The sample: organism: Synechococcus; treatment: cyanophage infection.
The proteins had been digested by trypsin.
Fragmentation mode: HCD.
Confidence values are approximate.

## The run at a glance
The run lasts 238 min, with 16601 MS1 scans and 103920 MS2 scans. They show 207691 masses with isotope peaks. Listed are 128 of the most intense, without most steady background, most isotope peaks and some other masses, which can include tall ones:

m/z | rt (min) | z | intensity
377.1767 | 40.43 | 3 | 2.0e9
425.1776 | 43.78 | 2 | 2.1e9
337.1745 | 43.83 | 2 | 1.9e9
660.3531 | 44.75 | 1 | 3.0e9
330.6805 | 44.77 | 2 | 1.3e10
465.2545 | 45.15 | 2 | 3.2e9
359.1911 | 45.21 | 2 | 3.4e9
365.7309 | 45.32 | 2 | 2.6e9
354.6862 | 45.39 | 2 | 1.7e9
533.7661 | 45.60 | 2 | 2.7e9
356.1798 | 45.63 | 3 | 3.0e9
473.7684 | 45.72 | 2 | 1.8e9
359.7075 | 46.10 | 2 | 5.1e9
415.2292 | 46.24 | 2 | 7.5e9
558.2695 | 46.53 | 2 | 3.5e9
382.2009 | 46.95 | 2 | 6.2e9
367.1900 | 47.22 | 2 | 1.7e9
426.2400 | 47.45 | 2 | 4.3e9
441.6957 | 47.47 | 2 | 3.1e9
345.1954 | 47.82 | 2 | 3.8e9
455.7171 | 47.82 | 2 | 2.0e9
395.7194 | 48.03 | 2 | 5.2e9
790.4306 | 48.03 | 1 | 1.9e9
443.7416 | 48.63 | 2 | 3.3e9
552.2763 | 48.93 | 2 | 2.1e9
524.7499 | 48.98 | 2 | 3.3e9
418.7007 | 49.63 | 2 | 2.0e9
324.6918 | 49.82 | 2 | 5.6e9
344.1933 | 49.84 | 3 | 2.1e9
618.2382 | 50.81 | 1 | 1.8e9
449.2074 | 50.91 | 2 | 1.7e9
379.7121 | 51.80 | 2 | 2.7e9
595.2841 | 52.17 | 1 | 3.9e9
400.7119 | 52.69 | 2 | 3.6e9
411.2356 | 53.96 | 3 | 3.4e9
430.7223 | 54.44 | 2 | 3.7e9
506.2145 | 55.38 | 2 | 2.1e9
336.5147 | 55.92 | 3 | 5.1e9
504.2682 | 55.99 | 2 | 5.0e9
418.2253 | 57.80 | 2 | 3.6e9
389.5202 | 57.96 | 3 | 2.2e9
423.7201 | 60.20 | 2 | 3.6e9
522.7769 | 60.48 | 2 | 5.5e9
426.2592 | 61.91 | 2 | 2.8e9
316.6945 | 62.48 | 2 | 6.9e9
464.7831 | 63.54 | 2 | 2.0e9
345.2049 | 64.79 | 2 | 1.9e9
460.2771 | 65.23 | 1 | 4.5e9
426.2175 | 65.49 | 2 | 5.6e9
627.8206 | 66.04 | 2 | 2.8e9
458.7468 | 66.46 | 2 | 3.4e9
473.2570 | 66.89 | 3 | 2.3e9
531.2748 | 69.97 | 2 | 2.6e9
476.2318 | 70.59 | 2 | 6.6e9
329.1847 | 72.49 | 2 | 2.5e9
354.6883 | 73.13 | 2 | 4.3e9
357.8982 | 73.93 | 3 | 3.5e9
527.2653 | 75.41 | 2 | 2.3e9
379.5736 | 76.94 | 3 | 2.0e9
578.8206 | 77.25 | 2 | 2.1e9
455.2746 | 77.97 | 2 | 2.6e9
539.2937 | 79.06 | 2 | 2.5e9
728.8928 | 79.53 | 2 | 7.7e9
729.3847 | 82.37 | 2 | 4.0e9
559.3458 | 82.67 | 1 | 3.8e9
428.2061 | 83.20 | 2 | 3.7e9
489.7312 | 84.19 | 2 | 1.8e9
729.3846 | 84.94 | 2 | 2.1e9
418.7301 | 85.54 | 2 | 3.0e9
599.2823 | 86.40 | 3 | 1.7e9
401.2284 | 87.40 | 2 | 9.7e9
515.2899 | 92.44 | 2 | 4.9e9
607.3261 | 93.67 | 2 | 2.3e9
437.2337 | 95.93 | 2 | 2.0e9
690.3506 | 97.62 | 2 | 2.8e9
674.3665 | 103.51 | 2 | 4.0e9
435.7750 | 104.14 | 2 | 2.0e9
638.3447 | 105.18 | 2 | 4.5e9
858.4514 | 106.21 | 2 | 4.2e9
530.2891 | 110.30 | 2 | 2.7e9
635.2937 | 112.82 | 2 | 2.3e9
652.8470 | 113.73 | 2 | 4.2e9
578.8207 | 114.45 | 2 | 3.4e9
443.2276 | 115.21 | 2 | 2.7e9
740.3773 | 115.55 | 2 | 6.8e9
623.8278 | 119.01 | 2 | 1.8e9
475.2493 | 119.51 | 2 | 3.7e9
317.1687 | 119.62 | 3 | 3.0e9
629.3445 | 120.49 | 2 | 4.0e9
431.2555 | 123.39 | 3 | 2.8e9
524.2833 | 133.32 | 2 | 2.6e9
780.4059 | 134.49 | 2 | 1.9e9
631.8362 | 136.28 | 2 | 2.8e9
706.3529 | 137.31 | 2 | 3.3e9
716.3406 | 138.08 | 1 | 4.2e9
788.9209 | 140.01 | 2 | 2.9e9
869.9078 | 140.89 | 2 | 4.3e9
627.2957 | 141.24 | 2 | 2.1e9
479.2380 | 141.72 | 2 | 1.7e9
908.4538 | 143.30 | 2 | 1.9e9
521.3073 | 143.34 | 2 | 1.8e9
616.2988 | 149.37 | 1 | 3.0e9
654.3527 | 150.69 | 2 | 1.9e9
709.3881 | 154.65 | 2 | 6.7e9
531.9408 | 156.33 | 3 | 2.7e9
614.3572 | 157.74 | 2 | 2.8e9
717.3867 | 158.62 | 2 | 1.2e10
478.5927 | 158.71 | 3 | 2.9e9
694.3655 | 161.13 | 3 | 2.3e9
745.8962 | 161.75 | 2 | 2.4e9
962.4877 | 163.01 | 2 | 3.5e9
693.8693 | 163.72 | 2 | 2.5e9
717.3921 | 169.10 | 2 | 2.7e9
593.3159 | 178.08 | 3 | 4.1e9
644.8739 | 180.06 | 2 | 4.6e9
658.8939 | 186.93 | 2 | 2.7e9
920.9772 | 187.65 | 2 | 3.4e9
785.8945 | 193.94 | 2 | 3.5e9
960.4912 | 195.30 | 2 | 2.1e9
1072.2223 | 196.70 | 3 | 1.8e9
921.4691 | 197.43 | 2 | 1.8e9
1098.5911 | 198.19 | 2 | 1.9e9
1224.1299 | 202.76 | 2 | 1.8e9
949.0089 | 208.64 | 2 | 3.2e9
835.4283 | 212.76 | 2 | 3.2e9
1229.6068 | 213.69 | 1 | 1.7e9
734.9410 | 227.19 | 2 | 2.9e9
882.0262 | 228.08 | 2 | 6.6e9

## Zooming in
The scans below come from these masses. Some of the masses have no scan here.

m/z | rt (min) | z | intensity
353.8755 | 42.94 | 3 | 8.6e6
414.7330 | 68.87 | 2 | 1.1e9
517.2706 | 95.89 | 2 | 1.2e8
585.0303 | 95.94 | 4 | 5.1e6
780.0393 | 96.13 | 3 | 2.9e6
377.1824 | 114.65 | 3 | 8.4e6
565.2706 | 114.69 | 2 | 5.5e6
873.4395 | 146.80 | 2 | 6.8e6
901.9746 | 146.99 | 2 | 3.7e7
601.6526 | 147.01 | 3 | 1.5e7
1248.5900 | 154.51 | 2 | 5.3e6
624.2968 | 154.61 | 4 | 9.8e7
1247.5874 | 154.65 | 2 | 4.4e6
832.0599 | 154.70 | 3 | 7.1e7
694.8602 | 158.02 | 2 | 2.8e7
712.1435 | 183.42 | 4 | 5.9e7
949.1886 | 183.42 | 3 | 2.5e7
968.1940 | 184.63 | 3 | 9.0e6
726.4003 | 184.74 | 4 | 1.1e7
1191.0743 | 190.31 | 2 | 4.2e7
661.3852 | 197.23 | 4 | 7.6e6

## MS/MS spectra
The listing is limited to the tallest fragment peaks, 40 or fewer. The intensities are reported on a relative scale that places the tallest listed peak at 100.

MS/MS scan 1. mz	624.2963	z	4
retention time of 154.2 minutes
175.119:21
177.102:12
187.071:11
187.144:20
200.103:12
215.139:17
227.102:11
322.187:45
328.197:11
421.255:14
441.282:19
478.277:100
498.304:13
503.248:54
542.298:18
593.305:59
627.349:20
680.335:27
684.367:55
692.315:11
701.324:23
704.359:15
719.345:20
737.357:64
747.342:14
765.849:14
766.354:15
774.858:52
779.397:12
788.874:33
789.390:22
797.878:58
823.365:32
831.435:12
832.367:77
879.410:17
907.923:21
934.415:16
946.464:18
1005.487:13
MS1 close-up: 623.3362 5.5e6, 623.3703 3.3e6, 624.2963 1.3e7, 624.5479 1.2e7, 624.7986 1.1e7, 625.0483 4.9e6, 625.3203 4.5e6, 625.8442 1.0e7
What each peak is:
| m/z | ion |
|---|---|
| 175.119 | y1 +R |
| 322.187 | y2 +F |
| 421.255 | y3 +V |
| 478.277 | y4 +G |
| 593.305 | y5 +D |
| 680.335 | y6 +S |
| 737.357 | y7 +G |
| 701.324 | y12^2+ |
| 774.858 | y13^2+ +F |
| 832.367 | y14^2+ +D |
| 934.415 | y16^2+ +GF |
| 328.197 | b3 +KAQ |
| 441.282 | b4 +L |
| 498.304 | b5 +G |
| 627.349 | b6 +E |
| 684.367 | b7 +G |
| 831.435 | b8 +F |
| 946.464 | b9 +D |
| 797.878 | b14^2+ |
| 879.410 | b15^2+ +Y |
| 907.923 | b16^2+ +G |
| 719.345 | y7-18 |
| 692.315 | y12-18^2+ |
| 765.849 | y13-18^2+ |
| 823.365 | y14-18^2+ |
| 788.874 | b14-18^2+ |
| 187.071 | internal GE |
| 200.103 | internal AQ |
| 766.354 | y13-18^2+ isotope |
Peptide matches:
  KAQLGEGFDFDRETYGSDGVFR, 0.99

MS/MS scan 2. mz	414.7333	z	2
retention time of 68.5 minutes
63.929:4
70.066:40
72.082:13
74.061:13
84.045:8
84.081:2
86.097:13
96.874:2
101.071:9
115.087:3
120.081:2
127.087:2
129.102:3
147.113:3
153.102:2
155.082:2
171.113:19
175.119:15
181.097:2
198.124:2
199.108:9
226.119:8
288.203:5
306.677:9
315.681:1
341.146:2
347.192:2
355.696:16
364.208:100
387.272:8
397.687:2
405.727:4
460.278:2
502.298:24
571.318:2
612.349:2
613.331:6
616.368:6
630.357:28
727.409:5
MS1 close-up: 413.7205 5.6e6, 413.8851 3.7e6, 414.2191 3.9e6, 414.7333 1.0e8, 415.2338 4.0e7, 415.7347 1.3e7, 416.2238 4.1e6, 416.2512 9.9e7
What each peak is:
| m/z | ion |
|---|---|
| 175.119 | y1 +R |
| 288.203 | y2 +L |
| 387.272 | y3 +V |
| 502.298 | y4 +D |
| 630.357 | y5 +Q |
| 315.681 | y5^2+ |
| 727.409 | y6 +P |
| 364.208 | y6^2+ |
| 199.108 | b2 +TP |
| 612.349 | y5-18 |
| 613.331 | y5-17 |
| 306.677 | y5-18^2+ |
| 355.696 | y6-17^2+ |
| 181.097 | b2-18 |
| 74.061 | a1 |
| 171.113 | a2 |
| 405.727 | parent-18^2+ |
| 198.124 | internal PQ-28 |
| 226.119 | internal PQ |
| 341.146 | internal PQD |
| 70.066 | imm(P) |
| 72.082 | imm(V) |
| 84.045 | imm(Q-17) |
| 86.097 | imm(L/I) |
| 101.071 | imm(Q) |
Peptide matches:
  TPQDVLR, 0.99

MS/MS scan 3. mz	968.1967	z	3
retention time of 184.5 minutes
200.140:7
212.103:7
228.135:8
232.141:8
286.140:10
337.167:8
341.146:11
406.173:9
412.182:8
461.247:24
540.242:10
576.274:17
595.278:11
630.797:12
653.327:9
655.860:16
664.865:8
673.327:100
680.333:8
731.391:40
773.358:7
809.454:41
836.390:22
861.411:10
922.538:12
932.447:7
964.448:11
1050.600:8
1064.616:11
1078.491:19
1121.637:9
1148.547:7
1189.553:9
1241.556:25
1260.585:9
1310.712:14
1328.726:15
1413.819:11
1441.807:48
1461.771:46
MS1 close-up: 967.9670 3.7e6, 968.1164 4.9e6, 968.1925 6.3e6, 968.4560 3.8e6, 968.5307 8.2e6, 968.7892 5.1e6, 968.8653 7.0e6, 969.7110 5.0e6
What each peak is: no ion series assigned
Peptide matches: none found

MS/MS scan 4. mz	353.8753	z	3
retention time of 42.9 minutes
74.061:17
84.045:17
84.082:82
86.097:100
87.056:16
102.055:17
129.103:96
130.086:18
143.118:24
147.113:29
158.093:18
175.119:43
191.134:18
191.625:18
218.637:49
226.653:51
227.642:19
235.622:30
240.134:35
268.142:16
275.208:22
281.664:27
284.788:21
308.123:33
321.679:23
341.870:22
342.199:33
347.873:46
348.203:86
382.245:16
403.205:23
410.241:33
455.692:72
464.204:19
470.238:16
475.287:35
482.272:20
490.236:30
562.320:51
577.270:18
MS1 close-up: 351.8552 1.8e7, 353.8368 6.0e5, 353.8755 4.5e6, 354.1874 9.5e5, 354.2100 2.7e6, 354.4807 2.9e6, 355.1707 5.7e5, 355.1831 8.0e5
What each peak is:
| m/z | ion |
|---|---|
| 147.113 | y1 +K |
| 74.061 | y1^2+ |
| 275.208 | y2 +K |
| 475.287 | y4 +AE |
| 562.320 | y5 +S |
| 281.664 | y5^2+ |
| 129.103 | y1-18 |
| 130.086 | y1-17 |
| 240.134 | b2-17 |
| 410.241 | b4-17 |
| 347.873 | parent-18^3+ |
| 348.203 | parent-17^3+ |
| 84.045 | imm(E-18) |
| 84.082 | imm(K-17) |
| 86.097 | imm(L/I) |
| 102.055 | imm(E) |
Peptide matches:
  QKGIASAEKK, 0.90

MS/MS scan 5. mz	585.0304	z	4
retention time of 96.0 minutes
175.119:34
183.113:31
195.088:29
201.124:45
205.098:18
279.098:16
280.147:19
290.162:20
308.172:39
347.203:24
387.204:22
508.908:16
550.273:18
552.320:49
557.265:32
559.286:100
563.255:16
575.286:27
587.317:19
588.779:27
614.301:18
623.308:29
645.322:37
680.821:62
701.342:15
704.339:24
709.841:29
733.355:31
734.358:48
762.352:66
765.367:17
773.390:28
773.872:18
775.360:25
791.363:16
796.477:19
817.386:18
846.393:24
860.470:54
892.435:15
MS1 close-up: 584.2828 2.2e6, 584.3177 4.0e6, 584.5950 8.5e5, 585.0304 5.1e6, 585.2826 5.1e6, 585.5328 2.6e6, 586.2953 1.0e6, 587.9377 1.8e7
What each peak is:
| m/z | ion |
|---|---|
| 175.119 | y1 +R |
| 347.203 | y3 +TA |
| 559.286 | y5 +PD |
| 280.147 | y5^2+ |
| 775.360 | y7 +TD |
| 846.393 | y8 +A |
| 588.779 | y11^2+ +SDK |
| 645.322 | y12^2+ +L |
| 709.841 | y13^2+ +E |
| 773.872 | y14^2+ +Q |
| 817.386 | y15^2+ +S |
| 557.265 | b5 |
| 704.339 | b6 +F |
| 791.363 | b7 +S |
| 765.367 | y14-17^2+ |
Peptide matches:
  KDGQQFSQELSDKATDPDTAR, 0.99

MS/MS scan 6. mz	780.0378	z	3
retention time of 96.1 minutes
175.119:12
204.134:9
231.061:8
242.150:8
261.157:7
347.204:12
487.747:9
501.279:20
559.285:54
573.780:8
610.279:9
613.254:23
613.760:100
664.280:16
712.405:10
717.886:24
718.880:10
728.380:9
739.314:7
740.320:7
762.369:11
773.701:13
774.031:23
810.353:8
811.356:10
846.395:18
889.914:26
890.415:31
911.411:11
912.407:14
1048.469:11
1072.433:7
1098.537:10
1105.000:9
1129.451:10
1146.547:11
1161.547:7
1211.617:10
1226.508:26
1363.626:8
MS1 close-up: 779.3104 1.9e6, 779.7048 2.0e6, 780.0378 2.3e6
What each peak is:
| m/z | ion |
|---|---|
| 175.119 | y1 +R |
| 347.204 | y3 +TA |
| 559.285 | y5 +PD |
| 846.395 | y8 +ATD |
| 487.747 | y9^2+ +K |
| 1105.000 | y20^2+ |
| 1048.469 | b9 |
| 1161.547 | b10 +L |
| 1363.626 | b12 +SD |
| 889.914 | b16^2+ |
| 773.701 | parent-18^3+ |
| 774.031 | parent-17^3+ |
| 890.415 | b16^2+ isotope |
Peptide matches:
  KDGQQFSQELSDKATDPDTAR as its M+1 isotope, 0.90

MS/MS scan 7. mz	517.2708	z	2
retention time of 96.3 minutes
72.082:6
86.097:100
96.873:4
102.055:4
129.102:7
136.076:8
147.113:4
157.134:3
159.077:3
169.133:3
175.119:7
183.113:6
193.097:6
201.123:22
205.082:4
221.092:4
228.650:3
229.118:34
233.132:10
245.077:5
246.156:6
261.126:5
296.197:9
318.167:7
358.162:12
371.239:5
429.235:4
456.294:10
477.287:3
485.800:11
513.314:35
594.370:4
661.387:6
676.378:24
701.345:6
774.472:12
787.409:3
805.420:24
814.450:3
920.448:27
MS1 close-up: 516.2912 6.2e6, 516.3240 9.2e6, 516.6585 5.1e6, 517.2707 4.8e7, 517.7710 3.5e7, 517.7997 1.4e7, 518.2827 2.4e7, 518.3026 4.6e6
What each peak is:
| m/z | ion |
|---|---|
| 175.119 | y1 +R |
| 246.156 | y2 +A |
| 456.294 | y4 +PI |
| 228.650 | y4^2+ |
| 513.314 | y5 +G |
| 676.378 | y6 +Y |
| 805.420 | y7 +E |
| 920.448 | y8 +D |
| 229.118 | b2 +ID |
| 358.162 | b3 +E |
| 787.409 | y7-18 |
| 201.123 | a2 |
| 193.097 | internal YG-28 |
| 221.092 | internal YG |
| 245.077 | internal DE |
| 86.097 | imm(L/I) |
| 102.055 | imm(E) |
| 136.076 | imm(Y) |
Peptide matches:
  IDEYGPIAR, 0.99

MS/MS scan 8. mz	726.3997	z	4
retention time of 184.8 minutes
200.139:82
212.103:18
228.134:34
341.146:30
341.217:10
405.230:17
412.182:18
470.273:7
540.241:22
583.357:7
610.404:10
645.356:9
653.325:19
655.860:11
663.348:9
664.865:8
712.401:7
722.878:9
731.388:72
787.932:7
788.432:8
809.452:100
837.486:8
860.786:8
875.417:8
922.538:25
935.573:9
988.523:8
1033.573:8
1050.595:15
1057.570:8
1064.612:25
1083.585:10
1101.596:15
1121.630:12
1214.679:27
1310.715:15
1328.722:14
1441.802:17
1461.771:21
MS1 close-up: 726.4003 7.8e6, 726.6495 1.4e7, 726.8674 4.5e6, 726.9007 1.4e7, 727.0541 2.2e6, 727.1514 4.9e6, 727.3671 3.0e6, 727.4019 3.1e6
What each peak is:
| m/z | ion |
|---|---|
| 470.273 | y4 |
| 583.357 | y5 +L |
| 712.401 | y6 +E |
| 809.452 | y7 +P |
| 405.230 | y7^2+ |
| 922.538 | y8 +L |
| 1050.595 | y9 +Q |
| 1121.630 | y10 +A |
| 1461.771 | y13 +PNE |
| 731.388 | y13^2+ |
| 787.932 | y14^2+ +I |
| 228.134 | b2 +(cam)-GL |
| 341.217 | b3 +L |
| 610.404 | b5 +LR |
| 935.573 | b8 +PVE |
| 1064.612 | b9 +E |
| 1328.722 | b11 +YT |
| 664.865 | b11^2+ |
| 1441.802 | b12 +I |
| 1033.573 | y9-17 |
| 722.878 | y13-17^2+ |
| 1310.715 | b11-18 |
| 655.860 | b11-18^2+ |
| 200.139 | a2 |
| 212.103 | internal PN |
| 341.146 | internal PNE |
| 412.182 | internal PNEA |
| 540.241 | internal PNEAQ |
| 653.325 | internal PNEAQL |
| 663.348 | internal PELSHV |
| 788.432 | y14^2+ isotope |
Peptide matches:
  (cam)-GLLLRPVEEYTIPNEAQLPELSHVK, 0.60

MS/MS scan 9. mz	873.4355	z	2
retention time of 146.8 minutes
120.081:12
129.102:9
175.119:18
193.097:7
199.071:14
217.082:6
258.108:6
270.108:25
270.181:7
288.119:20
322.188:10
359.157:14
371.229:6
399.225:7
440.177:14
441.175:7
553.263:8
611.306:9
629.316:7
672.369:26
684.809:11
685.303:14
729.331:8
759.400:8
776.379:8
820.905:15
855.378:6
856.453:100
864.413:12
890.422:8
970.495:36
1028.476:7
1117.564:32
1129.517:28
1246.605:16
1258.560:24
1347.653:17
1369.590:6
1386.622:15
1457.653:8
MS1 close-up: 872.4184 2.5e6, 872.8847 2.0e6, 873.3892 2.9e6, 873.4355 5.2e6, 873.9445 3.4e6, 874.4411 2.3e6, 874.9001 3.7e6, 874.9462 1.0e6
What each peak is:
| m/z | ion |
|---|---|
| 175.119 | y1 +R |
| 672.369 | y6 |
| 759.400 | y7 +S |
| 856.453 | y8 +P |
| 970.495 | y9 +N |
| 1117.564 | y10 +F |
| 1246.605 | y11 +E |
| 1347.653 | y12 +T |
| 270.181 | b3 +LGV |
| 399.225 | b4 +E |
| 629.316 | b6 +TE |
| 776.379 | b7 +F |
| 890.422 | b8 +N |
| 611.306 | b6-18 |
| 371.229 | a4 |
| 270.108 | internal GET-18 |
| 288.119 | internal GET |
| 120.081 | imm(F) |
Peptide matches:
  LGVETEFNPSPGETLR, 0.90

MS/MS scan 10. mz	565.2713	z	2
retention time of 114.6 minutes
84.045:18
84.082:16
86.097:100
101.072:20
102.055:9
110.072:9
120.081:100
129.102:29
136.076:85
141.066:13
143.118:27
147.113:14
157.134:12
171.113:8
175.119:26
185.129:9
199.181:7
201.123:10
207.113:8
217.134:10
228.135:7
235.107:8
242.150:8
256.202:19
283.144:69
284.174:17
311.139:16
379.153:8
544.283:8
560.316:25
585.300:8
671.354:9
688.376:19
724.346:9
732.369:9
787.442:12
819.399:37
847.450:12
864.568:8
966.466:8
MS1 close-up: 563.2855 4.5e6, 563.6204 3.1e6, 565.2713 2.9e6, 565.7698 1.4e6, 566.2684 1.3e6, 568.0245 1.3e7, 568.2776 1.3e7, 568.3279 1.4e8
What each peak is:
| m/z | ion |
|---|---|
| 147.113 | y1 +K |
| 284.174 | y2 +H |
| 585.300 | y5 +SVD |
| 732.369 | y6 +F |
| 819.399 | y7 +S |
| 966.466 | y8 +F |
| 311.139 | b2 +YF |
| 129.102 | y1-18 |
| 283.144 | a2 |
| 207.113 | internal FS-28 |
| 235.107 | internal FS |
| 84.082 | imm(K-17) |
| 110.072 | imm(H) |
| 120.081 | imm(F) |
| 136.076 | imm(Y) |
Peptide matches:
  YFSFSVDHK, 0.99

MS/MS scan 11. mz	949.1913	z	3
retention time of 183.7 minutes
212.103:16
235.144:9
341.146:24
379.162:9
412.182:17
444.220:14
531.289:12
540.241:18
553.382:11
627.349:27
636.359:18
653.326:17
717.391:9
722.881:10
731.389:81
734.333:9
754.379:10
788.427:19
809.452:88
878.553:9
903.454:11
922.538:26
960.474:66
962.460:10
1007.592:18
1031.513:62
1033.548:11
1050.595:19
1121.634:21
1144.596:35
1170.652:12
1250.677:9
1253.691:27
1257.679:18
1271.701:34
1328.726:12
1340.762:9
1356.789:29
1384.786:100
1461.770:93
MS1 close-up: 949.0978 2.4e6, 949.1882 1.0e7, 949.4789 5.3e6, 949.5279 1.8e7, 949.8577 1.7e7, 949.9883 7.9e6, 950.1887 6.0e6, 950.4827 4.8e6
What each peak is:
| m/z | ion |
|---|---|
| 809.452 | y7 |
| 922.538 | y8 +L |
| 1050.595 | y9 +Q |
| 1121.634 | y10 +A |
| 1250.677 | y11 +E |
| 1461.770 | y13 +PN |
| 731.389 | y13^2+ |
| 553.382 | b5 |
| 878.553 | b8 +PVE |
| 1007.592 | b9 +E |
| 1170.652 | b10 +Y |
| 1271.701 | b11 +T |
| 636.359 | b11^2+ |
| 1384.786 | b12 +I |
| 722.881 | y13-17^2+ |
| 1253.691 | b11-18 |
| 627.349 | b11-18^2+ |
| 1356.789 | a12 |
| 212.103 | internal PN |
| 341.146 | internal PNE |
| 412.182 | internal PNEA |
| 540.241 | internal PNEAQ |
| 653.326 | internal PNEAQL |
Peptide matches:
  GLLLRPVEEYTIPNEAQLPELSHVK, 0.90

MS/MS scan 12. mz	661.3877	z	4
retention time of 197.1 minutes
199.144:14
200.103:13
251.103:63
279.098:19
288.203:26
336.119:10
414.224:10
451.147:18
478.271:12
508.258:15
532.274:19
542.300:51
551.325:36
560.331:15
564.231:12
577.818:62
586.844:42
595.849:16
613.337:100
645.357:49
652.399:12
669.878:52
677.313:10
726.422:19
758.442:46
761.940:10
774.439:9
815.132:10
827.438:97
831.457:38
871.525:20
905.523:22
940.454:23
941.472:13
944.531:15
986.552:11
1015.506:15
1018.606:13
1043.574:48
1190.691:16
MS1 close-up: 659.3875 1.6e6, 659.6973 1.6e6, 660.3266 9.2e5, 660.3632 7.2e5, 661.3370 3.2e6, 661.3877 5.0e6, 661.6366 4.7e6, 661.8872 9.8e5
What each peak is:
| m/z | ion |
|---|---|
| 827.438 | y8 |
| 414.224 | y8^2+ |
| 478.271 | y9^2+ +K |
| 542.300 | y11^2+ +GA |
| 577.818 | y12^2+ +A |
| 613.337 | y13^2+ +A |
| 669.878 | y14^2+ +L |
| 726.422 | y15^2+ +L |
| 761.940 | y16^2+ +A |
| 815.132 | y26^3+ |
| 199.144 | b2 +VV |
| 905.523 | b10 |
| 1018.606 | b11 +L |
| 560.331 | b12^2+ +T |
| 1190.691 | b13 +A |
| 595.849 | b13^2+ |
| 551.325 | b12-18^2+ |
| 586.844 | b13-18^2+ |
| 200.103 | internal AAG |
Peptide matches:
  VVIAGHSLGALTALLAAGAKPQEGIGAR as its M+1 isotope, 0.90

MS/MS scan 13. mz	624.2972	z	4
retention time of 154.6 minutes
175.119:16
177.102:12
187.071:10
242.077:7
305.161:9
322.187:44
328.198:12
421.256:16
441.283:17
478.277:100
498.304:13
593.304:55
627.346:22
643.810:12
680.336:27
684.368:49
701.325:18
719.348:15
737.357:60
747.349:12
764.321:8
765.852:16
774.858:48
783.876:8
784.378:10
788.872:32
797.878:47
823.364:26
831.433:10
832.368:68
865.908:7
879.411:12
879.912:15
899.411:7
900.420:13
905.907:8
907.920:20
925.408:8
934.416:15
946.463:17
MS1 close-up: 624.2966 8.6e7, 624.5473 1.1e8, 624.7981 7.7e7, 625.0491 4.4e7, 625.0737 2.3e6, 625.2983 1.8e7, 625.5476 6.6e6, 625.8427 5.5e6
Same precursor as scan 1 and at about the same time. The peaks in common include scan 1's y4, y5, y6, y7, y12^2+, y13^2+, y14^2+ and y16^2+.
What each peak is:
| m/z | ion |
|---|---|
| 175.119 | y1 +R |
| 322.187 | y2 +F |
| 421.256 | y3 +V |
| 478.277 | y4 +G |
| 593.304 | y5 +D |
| 680.336 | y6 +S |
| 737.357 | y7 +G |
| 900.420 | y8 +Y |
| 643.810 | y11^2+ +RET |
| 701.325 | y12^2+ +D |
| 774.858 | y13^2+ +F |
| 832.368 | y14^2+ +D |
| 905.907 | y15^2+ +F |
| 934.416 | y16^2+ +G |
| 328.198 | b3 +KAQ |
| 441.283 | b4 +L |
| 498.304 | b5 +G |
| 627.346 | b6 +E |
| 684.368 | b7 +G |
| 831.433 | b8 +F |
| 946.463 | b9 +D |
| 747.349 | b13^2+ |
| 797.878 | b14^2+ +T |
| 879.411 | b15^2+ +Y |
| 907.920 | b16^2+ +G |
| 305.161 | y2-17 |
| 719.348 | y7-18 |
| 765.852 | y13-18^2+ |
| 823.364 | y14-18^2+ |
| 925.408 | y16-18^2+ |
| 788.872 | b14-18^2+ |
| 899.411 | b16-17^2+ |
| 187.071 | internal GE |
| 879.912 | b15^2+ isotope |
Peptide matches:
  KAQLGEGFDFDRETYGSDGVFR, 0.99

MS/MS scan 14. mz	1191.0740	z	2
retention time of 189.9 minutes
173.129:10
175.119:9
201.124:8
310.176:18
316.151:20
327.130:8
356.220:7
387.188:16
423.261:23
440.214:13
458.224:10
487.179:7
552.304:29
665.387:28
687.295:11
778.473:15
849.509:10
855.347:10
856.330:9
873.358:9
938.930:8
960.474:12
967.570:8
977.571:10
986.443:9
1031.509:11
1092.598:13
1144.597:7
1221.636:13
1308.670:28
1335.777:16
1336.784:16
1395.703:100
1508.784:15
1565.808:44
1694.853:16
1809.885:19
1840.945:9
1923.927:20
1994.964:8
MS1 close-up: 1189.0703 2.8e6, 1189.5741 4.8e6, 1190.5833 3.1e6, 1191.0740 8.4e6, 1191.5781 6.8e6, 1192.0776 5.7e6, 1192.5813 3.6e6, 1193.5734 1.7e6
What each peak is:
| m/z | ion |
|---|---|
| 310.176 | y2 +YK |
| 423.261 | y3 +L |
| 552.304 | y4 +E |
| 665.387 | y5 +L |
| 778.473 | y6 +L |
| 849.509 | y7 +A |
| 977.571 | y8 +Q |
| 1092.598 | y9 +D |
| 1221.636 | y10 +E |
| 1308.670 | y11 +S |
| 1395.703 | y12 +S |
| 1508.784 | y13 +I |
| 1565.808 | y14 +G |
| 1694.853 | y15 +E |
| 1809.885 | y16 +D |
| 1923.927 | y17 +N |
| 1994.964 | y18 +A |
| 201.124 | b2 +SI |
| 316.151 | b3 +D |
| 387.188 | b4 +A |
| 458.224 | b5 +A |
| 687.295 | b7 +ND |
| 873.358 | b9 +EG |
| 986.443 | b10 +I |
| 440.214 | b5-18 |
| 855.347 | b9-18 |
| 856.330 | b9-17 |
| 173.129 | a2 |
| 356.220 | internal LLE |
Peptide matches:
  SIDAANDEGISSEDQALLELYK, 0.99

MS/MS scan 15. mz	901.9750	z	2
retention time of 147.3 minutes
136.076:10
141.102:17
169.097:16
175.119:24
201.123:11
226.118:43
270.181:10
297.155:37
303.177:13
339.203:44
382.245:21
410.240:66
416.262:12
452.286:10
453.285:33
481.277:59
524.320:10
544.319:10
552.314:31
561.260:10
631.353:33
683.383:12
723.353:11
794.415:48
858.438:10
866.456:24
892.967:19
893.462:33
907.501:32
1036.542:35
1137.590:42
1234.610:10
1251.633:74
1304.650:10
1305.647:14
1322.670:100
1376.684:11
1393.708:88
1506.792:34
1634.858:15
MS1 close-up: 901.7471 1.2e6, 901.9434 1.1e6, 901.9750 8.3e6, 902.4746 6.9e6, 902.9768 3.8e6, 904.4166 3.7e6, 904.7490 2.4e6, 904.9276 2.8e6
What each peak is:
| m/z | ion |
|---|---|
| 175.119 | y1 +R |
| 303.177 | y2 +Q |
| 416.262 | y3 +L |
| 544.319 | y4 +Q |
| 631.353 | y5 +S |
| 794.415 | y6 +Y |
| 907.501 | y7 +I |
| 1036.542 | y8 +E |
| 1137.590 | y9 +T |
| 1251.633 | y10 +N |
| 1322.670 | y11 +A |
| 1393.708 | y12 +A |
| 1506.792 | y13 +L |
| 1634.858 | y14 +Q |
| 866.456 | y15^2+ +P |
| 169.097 | b2 +AP |
| 297.155 | b3 +Q |
| 410.240 | b4 +L |
| 481.277 | b5 +A |
| 552.314 | b6 +A |
| 1234.610 | y10-17 |
| 1304.650 | y11-18 |
| 1305.647 | y11-17 |
| 1376.684 | y12-17 |
| 141.102 | a2 |
| 382.245 | a4 |
| 453.285 | a5 |
| 524.320 | a6 |
| 892.967 | parent-18^2+ |
| 893.462 | parent-17^2+ |
| 226.118 | internal PQ |
| 339.203 | internal PQL |
| 136.076 | imm(Y) |
Peptide matches:
  APQLAANTEIYSQLQR, 0.99

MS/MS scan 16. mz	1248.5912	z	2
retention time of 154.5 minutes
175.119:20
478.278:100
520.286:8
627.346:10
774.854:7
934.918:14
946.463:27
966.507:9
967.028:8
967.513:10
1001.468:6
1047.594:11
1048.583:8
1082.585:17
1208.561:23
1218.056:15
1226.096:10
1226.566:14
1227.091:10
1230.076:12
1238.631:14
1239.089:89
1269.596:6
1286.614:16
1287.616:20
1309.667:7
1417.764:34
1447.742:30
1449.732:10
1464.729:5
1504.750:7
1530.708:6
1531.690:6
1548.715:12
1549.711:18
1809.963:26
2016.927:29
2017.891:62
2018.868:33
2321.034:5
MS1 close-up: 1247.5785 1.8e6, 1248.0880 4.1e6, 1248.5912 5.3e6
What each peak is:
| m/z | ion |
|---|---|
| 175.119 | y1 +R |
| 478.278 | y4 +GVF |
| 1001.468 | y9 |
| 1286.614 | y11 +RE |
| 1548.715 | y13 +FD |
| 774.854 | y13^2+ |
| 627.346 | b6 |
| 946.463 | b9 +GFD |
| 1208.561 | b11 +FD |
| 1269.596 | y11-17 |
| 1530.708 | y13-18 |
| 1531.690 | y13-17 |
| 1287.616 | y11 isotope |
| 1549.711 | y13 isotope |
Peptide matches:
  KAQLGEGFDFDRETYGSDGVFR as its M+2 isotope, 0.90

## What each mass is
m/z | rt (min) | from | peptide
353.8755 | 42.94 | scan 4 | QKGIASAEKK
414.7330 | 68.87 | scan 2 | TPQDVLR
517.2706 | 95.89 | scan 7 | IDEYGPIAR
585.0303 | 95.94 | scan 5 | KDGQQFSQELSDKATDPDTAR
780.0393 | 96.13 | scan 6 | KDGQQFSQELSDKATDPDTAR as its M+1 isotope
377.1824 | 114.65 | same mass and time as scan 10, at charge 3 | YFSFSVDHK
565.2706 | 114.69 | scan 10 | YFSFSVDHK
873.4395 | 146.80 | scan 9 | LGVETEFNPSPGETLR
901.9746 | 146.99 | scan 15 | APQLAANTEIYSQLQR
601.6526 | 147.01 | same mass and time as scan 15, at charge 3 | APQLAANTEIYSQLQR
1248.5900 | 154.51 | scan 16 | KAQLGEGFDFDRETYGSDGVFR as its M+2 isotope
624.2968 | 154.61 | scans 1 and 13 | KAQLGEGFDFDRETYGSDGVFR
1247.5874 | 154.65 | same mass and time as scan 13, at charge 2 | KAQLGEGFDFDRETYGSDGVFR
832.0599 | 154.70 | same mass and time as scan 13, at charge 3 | KAQLGEGFDFDRETYGSDGVFR
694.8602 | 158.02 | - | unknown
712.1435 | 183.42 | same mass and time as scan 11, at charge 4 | GLLLRPVEEYTIPNEAQLPELSHVK
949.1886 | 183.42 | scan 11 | GLLLRPVEEYTIPNEAQLPELSHVK
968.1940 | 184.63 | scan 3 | unknown
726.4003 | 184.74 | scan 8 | (cam)-GLLLRPVEEYTIPNEAQLPELSHVK (uncertain)
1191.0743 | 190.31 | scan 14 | SIDAANDEGISSEDQALLELYK
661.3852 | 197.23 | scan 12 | VVIAGHSLGALTALLAAGAKPQEGIGAR as its M+1 isotope